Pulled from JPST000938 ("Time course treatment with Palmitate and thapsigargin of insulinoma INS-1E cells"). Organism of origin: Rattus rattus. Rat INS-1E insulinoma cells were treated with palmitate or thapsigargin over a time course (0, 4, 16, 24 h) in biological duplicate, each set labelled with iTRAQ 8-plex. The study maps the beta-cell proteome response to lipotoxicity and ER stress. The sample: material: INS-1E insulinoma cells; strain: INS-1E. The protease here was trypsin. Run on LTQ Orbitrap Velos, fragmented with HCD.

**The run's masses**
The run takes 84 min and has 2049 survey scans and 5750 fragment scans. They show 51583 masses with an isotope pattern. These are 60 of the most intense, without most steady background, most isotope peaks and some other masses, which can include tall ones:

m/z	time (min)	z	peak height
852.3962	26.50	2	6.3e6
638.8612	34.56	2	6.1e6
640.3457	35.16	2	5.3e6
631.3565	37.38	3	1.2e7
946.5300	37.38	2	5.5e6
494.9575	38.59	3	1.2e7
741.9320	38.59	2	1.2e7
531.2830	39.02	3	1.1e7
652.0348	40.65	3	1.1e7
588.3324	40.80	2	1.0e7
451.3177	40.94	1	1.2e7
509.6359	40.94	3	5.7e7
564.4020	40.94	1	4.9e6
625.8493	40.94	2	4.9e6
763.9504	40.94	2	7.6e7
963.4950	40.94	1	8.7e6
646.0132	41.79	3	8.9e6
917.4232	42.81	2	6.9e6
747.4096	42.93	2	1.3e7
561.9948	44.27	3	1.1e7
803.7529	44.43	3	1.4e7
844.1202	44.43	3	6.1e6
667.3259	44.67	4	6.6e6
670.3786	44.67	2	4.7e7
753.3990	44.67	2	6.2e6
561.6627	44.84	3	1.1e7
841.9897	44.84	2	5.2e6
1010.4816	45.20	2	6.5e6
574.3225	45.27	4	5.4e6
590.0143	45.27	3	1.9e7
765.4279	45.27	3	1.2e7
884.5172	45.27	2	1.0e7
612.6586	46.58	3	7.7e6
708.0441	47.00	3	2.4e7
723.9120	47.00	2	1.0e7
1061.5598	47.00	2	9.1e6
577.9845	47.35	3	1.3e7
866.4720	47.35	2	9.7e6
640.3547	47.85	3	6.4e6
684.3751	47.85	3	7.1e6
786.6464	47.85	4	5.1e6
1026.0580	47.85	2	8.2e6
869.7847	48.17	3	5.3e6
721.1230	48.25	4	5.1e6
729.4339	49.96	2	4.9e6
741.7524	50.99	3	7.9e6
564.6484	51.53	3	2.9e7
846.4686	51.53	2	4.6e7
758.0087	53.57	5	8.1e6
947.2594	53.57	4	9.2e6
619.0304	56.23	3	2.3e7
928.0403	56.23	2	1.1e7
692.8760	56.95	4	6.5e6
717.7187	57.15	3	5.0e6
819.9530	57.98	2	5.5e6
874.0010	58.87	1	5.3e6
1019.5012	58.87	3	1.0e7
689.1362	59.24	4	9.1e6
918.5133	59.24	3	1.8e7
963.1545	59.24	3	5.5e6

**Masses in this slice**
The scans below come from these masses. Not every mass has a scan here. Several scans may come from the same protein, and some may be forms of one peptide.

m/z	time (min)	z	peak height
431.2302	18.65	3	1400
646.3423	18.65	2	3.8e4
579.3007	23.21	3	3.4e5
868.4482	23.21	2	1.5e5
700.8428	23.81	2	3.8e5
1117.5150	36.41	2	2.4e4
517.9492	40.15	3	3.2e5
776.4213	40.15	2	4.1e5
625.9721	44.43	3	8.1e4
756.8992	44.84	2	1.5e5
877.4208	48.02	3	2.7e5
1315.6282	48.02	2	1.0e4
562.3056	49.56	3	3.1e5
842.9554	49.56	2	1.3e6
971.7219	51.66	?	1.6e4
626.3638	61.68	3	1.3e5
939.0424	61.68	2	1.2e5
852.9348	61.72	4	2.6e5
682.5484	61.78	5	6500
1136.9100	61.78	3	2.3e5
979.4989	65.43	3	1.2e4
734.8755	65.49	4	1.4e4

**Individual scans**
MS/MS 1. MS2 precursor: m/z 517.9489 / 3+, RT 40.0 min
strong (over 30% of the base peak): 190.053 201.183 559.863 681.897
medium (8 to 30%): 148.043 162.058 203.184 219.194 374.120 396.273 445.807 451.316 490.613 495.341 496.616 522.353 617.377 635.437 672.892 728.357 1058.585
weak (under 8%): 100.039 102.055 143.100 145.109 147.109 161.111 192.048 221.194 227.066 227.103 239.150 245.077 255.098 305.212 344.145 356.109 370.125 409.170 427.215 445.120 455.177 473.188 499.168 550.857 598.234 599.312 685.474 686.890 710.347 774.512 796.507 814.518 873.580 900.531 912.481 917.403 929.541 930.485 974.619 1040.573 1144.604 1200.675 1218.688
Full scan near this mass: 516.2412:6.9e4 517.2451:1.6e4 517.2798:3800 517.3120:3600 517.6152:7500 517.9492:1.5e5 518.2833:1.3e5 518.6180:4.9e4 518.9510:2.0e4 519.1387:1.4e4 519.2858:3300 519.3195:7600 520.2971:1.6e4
Putative peptide: [+42.0106]-M[+15.9949]EDEVVRIAK[+304.2054] - secure, 99%
Identified fragments: imm. E 102.06; a1 162.06; b1 190.05; ED-18 internal 227.07; ED internal 245.08; b2-64 255.10; whole tag 305.21; DEV internal 344.15; EDE-18 internal 356.11; b3-64 370.13; EDE internal 374.12; y4^2 396.27; y5^2 445.81; y1 451.32; EDEV internal 473.19; y6^2 495.34; p-64^3 496.62; b4-64 499.17; y2 522.35; y7-18^2 550.86; y7^2 559.86; b5-64 598.23; y8^2 617.38; y3 635.44; y9-18^2 672.89; y9^2 681.90; y4-17 774.51; y5-17 873.58; b7 917.40

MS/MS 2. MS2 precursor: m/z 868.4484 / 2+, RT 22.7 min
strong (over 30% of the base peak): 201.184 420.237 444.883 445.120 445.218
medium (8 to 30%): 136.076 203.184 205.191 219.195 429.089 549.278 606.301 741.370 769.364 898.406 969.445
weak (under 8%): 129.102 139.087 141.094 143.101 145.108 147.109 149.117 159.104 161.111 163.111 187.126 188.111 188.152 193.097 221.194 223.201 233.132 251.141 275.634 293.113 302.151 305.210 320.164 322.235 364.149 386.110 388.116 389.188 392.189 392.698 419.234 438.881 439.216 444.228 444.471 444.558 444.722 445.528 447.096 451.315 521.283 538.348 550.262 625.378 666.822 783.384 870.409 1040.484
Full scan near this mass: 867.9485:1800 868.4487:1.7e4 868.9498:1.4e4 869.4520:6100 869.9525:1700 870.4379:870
Putative peptide: [+304.2054]-DEGYEAAASSK[+304.2054] - secure, 99%
Identified fragments: imm. Y 136.08; whole tag 305.21; YEA internal 364.15; b1 420.24; y1 451.32; a2 521.28; y2 538.35; b2 549.28; b3 606.30; y3 625.38; a4 741.37; b4 769.36; a5 870.41; b5 898.41; b6 969.45; b7 1040.48

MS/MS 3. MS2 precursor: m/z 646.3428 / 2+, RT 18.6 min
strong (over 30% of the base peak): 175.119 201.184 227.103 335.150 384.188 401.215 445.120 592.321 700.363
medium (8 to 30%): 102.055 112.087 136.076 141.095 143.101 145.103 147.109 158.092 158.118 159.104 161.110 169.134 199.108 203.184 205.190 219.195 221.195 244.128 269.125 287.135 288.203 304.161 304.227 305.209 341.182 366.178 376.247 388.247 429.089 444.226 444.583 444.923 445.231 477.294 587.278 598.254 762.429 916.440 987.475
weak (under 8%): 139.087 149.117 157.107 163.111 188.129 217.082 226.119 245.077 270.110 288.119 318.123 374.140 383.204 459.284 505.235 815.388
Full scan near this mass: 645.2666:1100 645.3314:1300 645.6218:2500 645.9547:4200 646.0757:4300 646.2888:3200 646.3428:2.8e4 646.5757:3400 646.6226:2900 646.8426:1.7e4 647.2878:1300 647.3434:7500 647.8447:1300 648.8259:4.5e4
Putative peptide: [+304.2054]-ATDLGEPER - secure, 99%
Identified fragments: imm. E 102.06; imm. R-17 112.09; y1-18 157.11; y1-17 158.09; y1 175.12; EP-28 internal 199.11; TD internal 217.08; EP internal 227.10; y2-17 287.14; y2 304.16; whole tag 305.21; b1 376.25; y3-18 383.20; y3-17 384.19; y3 401.22; b2-18 459.28; b2 477.29; y5 587.28; b3 592.32; y6 700.36; b5 762.43; y7 815.39; y8 916.44

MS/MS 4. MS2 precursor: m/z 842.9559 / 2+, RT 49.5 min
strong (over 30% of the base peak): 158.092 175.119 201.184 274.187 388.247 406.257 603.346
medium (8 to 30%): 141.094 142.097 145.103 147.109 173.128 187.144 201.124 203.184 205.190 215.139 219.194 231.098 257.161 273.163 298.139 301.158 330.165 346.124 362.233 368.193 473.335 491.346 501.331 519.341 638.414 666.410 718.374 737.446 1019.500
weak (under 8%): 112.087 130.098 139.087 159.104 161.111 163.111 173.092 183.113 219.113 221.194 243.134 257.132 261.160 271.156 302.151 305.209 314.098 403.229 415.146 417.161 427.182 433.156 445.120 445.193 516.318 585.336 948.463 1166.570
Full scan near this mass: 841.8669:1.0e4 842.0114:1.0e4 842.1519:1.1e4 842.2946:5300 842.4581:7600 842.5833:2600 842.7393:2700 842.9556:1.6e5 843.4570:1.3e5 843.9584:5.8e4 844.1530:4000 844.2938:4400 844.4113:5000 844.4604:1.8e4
Putative peptide: [+304.2054]-TLFATEDSLEVR - secure, 99%
Identified fragments: imm. R-17 112.09; y1-17 158.09; AT internal 173.09; SL-28 internal 173.13; y1 175.12; SL-18 internal 183.11; SL internal 201.12; LE-28 internal 215.14; FA internal 219.11; TE internal 231.10; LE internal 243.13; y2-17 257.16; LF internal 261.16; y2 274.19; whole tag 305.21; SLE internal 330.17; TED internal 346.12; y3 403.23; b1 406.26; ATED internal 417.16; TEDS internal 433.16; EDSL internal 445.19; a2 491.35; b2-18 501.33; y4 516.32; b2 519.34; y5-18 585.34; y5 603.35; a3 638.41; b3 666.41; y6 718.37; b4 737.45; y8 948.46; y9 1019.50; y10 1166.57

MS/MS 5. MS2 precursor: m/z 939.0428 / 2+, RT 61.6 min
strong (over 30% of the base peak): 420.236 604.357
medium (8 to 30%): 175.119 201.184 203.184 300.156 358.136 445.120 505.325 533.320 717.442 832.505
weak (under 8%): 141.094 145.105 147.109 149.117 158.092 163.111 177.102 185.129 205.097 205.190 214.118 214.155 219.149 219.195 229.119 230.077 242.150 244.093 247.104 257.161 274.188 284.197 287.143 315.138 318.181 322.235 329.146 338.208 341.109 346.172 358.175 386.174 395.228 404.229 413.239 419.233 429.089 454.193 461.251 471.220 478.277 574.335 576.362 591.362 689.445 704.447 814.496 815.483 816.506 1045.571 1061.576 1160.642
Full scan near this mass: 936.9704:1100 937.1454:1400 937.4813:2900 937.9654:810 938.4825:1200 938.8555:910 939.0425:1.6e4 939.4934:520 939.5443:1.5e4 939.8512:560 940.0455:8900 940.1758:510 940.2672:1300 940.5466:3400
Putative peptide: [+304.2054]-DLALVNDQLLGFVR - secure, 99%
Identified fragments: y1-17 158.09; y1 175.12; GF-28 internal 177.10; LA internal 185.13; GF internal 205.10; VN internal 214.12; QL-28 internal 214.16; ND internal 230.08; QL internal 242.15; DQ internal 244.09; y2-17 257.16; y2 274.19; ALV internal 284.20; LGF internal 318.18; VND internal 329.15; NDQ internal 358.14; y3-17 404.23; b1 420.24; y4-17 461.25; NDQL internal 471.22; y4 478.28; a2 505.33; b2 533.32; y5-17 574.34; a3 576.36; y5 591.36; b3 604.36; a4 689.45; y6 704.45; b4 717.44; y7-17 815.48; b5 816.51; y7 832.51; b7 1045.57; y9 1061.58; y10 1160.64

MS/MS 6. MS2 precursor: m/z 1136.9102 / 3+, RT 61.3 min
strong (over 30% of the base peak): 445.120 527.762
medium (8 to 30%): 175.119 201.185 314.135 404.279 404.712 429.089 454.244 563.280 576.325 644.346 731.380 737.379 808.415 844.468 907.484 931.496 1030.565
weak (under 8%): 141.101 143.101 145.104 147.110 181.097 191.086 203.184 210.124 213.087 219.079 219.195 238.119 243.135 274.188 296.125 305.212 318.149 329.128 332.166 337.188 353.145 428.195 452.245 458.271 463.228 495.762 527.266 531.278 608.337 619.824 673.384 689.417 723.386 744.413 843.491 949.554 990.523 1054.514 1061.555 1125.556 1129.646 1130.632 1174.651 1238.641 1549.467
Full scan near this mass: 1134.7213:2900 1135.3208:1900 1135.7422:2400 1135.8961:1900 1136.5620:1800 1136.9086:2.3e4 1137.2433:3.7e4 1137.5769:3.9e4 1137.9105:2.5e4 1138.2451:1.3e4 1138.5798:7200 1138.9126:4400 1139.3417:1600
Putative peptide: [+304.2054]-M[+15.9949]GVEAVM[+15.9949]ALLEGTPDTPAC[+57.0215]VVSLSGNQAVR - secure, 99%
Identified fragments: y1 175.12; y2 274.19; TPD-18 internal 296.13; whole tag 305.21; TPD internal 314.14; AVM[+15.9949] internal 318.15; PAC[+57.0215] internal 329.13; M[+15.9949]AL internal 332.17; PAC[+57.0215]V internal 428.20; b1 452.25; PAC[+57.0215]VV internal 527.27; b3 608.34; y6 644.35; b4-64 673.38; y7 731.38; b4 737.38; b5-64 744.41; b5 808.42; b6-64 843.49; y8 844.47; b6 907.48; y9 931.50; b7-64 990.52; y10 1030.57; b7 1054.51; b8-64 1061.56; b8 1125.56; y11 1129.65; y11+i 1130.63; b9-64 1174.65; b9 1238.64

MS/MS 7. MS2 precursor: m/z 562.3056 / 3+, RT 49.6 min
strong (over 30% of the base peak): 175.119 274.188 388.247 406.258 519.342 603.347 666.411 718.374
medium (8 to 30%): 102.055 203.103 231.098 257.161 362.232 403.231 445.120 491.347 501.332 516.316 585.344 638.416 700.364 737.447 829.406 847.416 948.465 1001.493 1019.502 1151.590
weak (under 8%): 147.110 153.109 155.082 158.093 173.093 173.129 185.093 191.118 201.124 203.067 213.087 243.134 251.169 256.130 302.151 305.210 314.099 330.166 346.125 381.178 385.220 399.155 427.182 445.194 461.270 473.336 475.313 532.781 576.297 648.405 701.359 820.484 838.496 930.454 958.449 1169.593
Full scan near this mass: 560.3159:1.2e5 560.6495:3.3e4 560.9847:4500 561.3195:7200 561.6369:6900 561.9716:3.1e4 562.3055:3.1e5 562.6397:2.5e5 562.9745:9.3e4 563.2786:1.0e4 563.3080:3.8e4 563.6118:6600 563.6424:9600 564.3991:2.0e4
The same neutral mass as scan 4, at another charge and at about the same time. Shared peaks include scan 4's y1, y2, y3, y4, y5, y6, y8 and y9.
Putative peptide: [+304.2054]-TLFATEDSLEVR - secure, 99%
Identified fragments: imm. E 102.06; AT-18 internal 155.08; y1-17 158.09; AT internal 173.09; SL-28 internal 173.13; y1 175.12; SL internal 201.12; DS internal 203.07; TE-28 internal 203.10; TE-18 internal 213.09; TE internal 231.10; LE internal 243.13; y2-17 257.16; y2 274.19; whole tag 305.21; SLE internal 330.17; TED internal 346.13; y3-18 385.22; y3 403.23; b1 406.26; EDSL internal 445.19; a2 491.35; b2-18 501.33; y4 516.32; b2 519.34; y5 603.35; a3 638.42; b3-18 648.41; b3 666.41; y6-18 700.36; y6-18+i 701.36; y6 718.37; b4 737.45; b5-18 820.48; y7-18 829.41; b5 838.50; y7 847.42; y8-18 930.45; y8 948.47; y9-18 1001.49; y9 1019.50; b8-18 1151.59; b8 1169.59

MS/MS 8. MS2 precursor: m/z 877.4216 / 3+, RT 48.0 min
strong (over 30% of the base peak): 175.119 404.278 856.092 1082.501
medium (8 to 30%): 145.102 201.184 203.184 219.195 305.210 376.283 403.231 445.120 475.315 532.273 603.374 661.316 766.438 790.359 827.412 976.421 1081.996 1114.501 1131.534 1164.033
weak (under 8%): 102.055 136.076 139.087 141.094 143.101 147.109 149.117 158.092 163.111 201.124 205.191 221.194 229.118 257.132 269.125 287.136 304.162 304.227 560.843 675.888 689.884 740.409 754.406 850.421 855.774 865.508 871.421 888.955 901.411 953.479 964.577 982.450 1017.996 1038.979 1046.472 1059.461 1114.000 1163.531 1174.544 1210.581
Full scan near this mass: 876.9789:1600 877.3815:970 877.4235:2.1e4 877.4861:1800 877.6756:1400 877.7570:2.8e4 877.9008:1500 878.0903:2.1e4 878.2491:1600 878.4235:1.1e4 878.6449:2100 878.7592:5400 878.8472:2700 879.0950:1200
Putative peptide: [+304.2054]-VAQYVVREEEM[+15.9949]GEEEEVER - secure, 99%
Identified fragments: imm. E 102.06; imm. Y 136.08; y1-17 158.09; y1 175.12; y2-17 287.14; y2 304.16; whole tag 305.21; a1 376.28; y3 403.23; b1 404.28; b2 475.32; y4 532.27; b7^2 560.84; b3 603.37; y5 661.32; b9^2 689.88; b10^2 754.41; b4 766.44; y6 790.36; p-64^3 856.09; b5 865.51; p-18^3 871.42; b6 964.58; y8 976.42; y9-64 1059.46; y18-64^2 1082.00; y18-64^2+i 1082.50; y18^2 1114.00; y18^2+i 1114.50

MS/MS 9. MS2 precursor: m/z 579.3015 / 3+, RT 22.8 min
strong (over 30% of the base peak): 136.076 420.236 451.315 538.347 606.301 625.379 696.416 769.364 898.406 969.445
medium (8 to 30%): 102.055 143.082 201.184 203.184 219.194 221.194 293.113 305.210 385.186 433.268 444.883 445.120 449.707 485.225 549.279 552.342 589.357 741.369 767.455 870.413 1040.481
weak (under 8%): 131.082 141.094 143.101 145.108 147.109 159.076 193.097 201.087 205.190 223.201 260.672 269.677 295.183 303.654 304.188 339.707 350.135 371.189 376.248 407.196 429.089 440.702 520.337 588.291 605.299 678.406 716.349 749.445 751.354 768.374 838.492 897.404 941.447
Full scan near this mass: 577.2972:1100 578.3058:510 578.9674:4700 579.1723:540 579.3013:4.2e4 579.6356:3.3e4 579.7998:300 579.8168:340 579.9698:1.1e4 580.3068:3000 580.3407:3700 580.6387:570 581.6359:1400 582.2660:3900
Same neutral mass as scan 2, at another charge and at about the same time. Shared peaks include scan 2's b3, b4, b5, b6, b7, y1, y2 and y3.
Putative peptide: [+304.2054]-DEGYEAAASSK[+304.2054] - secure, 99%
Identified fragments: imm. E 102.06; AS-28 internal 131.08; imm. Y 136.08; AA internal 143.08; AS internal 159.08; EA internal 201.09; y2-18^2 260.67; y2^2 269.68; YE internal 293.11; y3-18^2 304.19; whole tag 305.21; y4-18^2 339.71; EGY internal 350.14; b1 420.24; y1 451.32; y2-18 520.34; y2 538.35; b2 549.28; b3-18 588.29; b3 606.30; y3 625.38; y4-18 678.41; y4 696.42; a4 741.37; y5-18 749.45; b4-18 751.35; y5 767.46; b4 769.36; y6 838.49; a5 870.41; b5 898.41; a6 941.45; b6 969.45; b7 1040.48

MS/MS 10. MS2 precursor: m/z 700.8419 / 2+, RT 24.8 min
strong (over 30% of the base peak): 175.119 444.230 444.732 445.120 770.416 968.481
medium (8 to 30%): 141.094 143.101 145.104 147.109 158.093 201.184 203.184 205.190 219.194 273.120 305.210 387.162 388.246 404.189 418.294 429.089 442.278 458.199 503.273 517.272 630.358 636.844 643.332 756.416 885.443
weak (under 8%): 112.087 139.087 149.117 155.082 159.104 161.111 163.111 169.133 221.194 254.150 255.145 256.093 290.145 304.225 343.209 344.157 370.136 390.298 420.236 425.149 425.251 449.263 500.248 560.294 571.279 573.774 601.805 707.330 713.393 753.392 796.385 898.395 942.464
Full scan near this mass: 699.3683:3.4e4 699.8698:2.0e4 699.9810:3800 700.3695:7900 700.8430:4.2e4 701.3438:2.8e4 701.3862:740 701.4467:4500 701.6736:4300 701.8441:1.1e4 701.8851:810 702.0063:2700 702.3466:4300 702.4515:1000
Putative peptide: unidentified

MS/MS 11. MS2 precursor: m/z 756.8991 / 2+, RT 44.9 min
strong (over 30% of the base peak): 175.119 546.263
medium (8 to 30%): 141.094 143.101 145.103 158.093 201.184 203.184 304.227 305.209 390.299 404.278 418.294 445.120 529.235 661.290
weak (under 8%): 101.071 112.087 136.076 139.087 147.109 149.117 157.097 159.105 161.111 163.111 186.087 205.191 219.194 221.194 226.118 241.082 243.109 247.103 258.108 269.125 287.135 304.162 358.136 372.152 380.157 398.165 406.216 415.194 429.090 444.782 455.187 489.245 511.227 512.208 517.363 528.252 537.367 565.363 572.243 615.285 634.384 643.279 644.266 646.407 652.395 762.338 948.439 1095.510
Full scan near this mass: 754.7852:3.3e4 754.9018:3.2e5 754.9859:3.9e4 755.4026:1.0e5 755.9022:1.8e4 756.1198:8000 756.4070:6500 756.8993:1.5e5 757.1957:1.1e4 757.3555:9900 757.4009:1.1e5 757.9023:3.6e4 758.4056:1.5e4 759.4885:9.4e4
Putative peptide: [+304.2054]-IFSVTN[+0.9840]GGQER - secure, 99%
Identified fragments: imm. Q 101.07; imm. R-17 112.09; y1-17 158.09; y1 175.12; GQ internal 186.09; GGQ internal 243.11; QE internal 258.11; y2-17 287.14; y2 304.16; whole tag 305.21; N[+0.9840]GGQ internal 358.14; GGQE internal 372.15; a1 390.30; y3-17 415.19; b1 418.29; y4 489.25; y5-18 528.25; y5-17 529.24; a2 537.37; y5 546.26; b2 565.36; b3-18 634.38; y6-18 643.28; y6-17 644.27; b3 652.40; y6 661.29; y7 762.34; y9 948.44; y10 1095.51

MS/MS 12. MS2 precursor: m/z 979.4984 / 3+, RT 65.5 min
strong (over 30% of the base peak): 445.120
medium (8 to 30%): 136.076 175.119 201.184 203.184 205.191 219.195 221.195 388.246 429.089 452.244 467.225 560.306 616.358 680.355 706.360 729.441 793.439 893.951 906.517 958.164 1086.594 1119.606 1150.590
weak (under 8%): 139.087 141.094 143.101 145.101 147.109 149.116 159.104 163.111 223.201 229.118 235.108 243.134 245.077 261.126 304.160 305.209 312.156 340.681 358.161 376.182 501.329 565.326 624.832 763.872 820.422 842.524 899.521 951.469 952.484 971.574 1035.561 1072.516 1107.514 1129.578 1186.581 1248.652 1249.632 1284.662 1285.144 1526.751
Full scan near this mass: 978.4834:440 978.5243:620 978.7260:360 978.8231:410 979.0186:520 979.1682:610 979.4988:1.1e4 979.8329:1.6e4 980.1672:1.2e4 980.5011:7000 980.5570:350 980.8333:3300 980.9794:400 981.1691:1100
Putative peptide: [+304.2054]-M[+15.9949]LDLLEDFLDYEGYK[+304.2054]YER - secure, 99%
Identified fragments: imm. Y 136.08; y1 175.12; y2 304.16; whole tag 305.21; LED internal 358.16; DFL internal 376.18; b1 452.24; y3 467.23; b2-64 501.33; y6^2 560.31; b2 565.33; b3-64 616.36; y7^2 624.83; b3 680.36; y8^2 706.36; b4-64 729.44; y9^2 763.87; b4 793.44; y10^2 820.42; b5-64 842.52; y11^2 893.95; y4 899.52; b5 906.52; y12^2 951.47; p-64^3 958.16; b6-64 971.57; b6 1035.56; y14^2 1072.52; b7-64 1086.59; y6 1119.61; b7 1150.59; y16^2 1186.58; y7 1248.65; y9 1526.75

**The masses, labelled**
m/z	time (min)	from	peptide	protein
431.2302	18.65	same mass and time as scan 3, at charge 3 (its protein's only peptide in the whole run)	[+304.2054]-ATDLGEPER	Tsc22d1 (rests on one peptide)
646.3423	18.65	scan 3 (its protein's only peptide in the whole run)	[+304.2054]-ATDLGEPER	Tsc22d1 (rests on one peptide)
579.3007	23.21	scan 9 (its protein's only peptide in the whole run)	[+304.2054]-DEGYEAAASSK[+304.2054]	Sart1 (rests on one peptide)
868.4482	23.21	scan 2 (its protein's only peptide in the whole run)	[+304.2054]-DEGYEAAASSK[+304.2054]	Sart1 (rests on one peptide)
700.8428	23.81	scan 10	unknown	-
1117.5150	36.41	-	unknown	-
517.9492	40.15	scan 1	[+42.0106]-M[+15.9949]EDEVVRIAK[+304.2054]	Tcea1
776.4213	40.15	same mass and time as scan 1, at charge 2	[+42.0106]-M[+15.9949]EDEVVRIAK[+304.2054]	Tcea1
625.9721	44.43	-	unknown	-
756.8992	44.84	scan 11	[+304.2054]-IFSVTN[+0.9840]GGQER	Maoa
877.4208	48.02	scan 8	[+304.2054]-VAQYVVREEEM[+15.9949]GEEEEVER	Chd4
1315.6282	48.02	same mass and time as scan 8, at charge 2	[+304.2054]-VAQYVVREEEM[+15.9949]GEEEEVER	Chd4
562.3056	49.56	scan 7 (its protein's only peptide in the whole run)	[+304.2054]-TLFATEDSLEVR	Myo1c (rests on one peptide)
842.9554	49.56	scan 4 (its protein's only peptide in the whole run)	[+304.2054]-TLFATEDSLEVR	Myo1c (rests on one peptide)
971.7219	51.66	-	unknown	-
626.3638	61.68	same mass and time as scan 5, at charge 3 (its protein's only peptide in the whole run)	[+304.2054]-DLALVNDQLLGFVR	Pds5a (rests on one peptide)
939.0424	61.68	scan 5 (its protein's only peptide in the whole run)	[+304.2054]-DLALVNDQLLGFVR	Pds5a (rests on one peptide)
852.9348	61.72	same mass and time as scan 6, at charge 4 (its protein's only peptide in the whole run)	[+304.2054]-M[+15.9949]GVEAVM[+15.9949]ALLEGTPDTPAC[+57.0215]VVSLSGNQAVR	Pfkm (rests on one peptide)
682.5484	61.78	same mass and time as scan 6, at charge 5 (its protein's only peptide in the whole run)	[+304.2054]-M[+15.9949]GVEAVM[+15.9949]ALLEGTPDTPAC[+57.0215]VVSLSGNQAVR	Pfkm (rests on one peptide)
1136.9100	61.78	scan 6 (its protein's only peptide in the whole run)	[+304.2054]-M[+15.9949]GVEAVM[+15.9949]ALLEGTPDTPAC[+57.0215]VVSLSGNQAVR	Pfkm (rests on one peptide)
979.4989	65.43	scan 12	[+304.2054]-M[+15.9949]LDLLEDFLDYEGYK[+304.2054]YER	a variant or close relative of Chd4
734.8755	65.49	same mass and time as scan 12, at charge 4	[+304.2054]-M[+15.9949]LDLLEDFLDYEGYK[+304.2054]YER	a variant or close relative of Chd4

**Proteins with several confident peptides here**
- Scans 8 and 12: 2 peptides of Chromodomain-helicase-DNA-binding protein 4 (Chd4, E9PU01, Rattus norvegicus) or of its close relatives.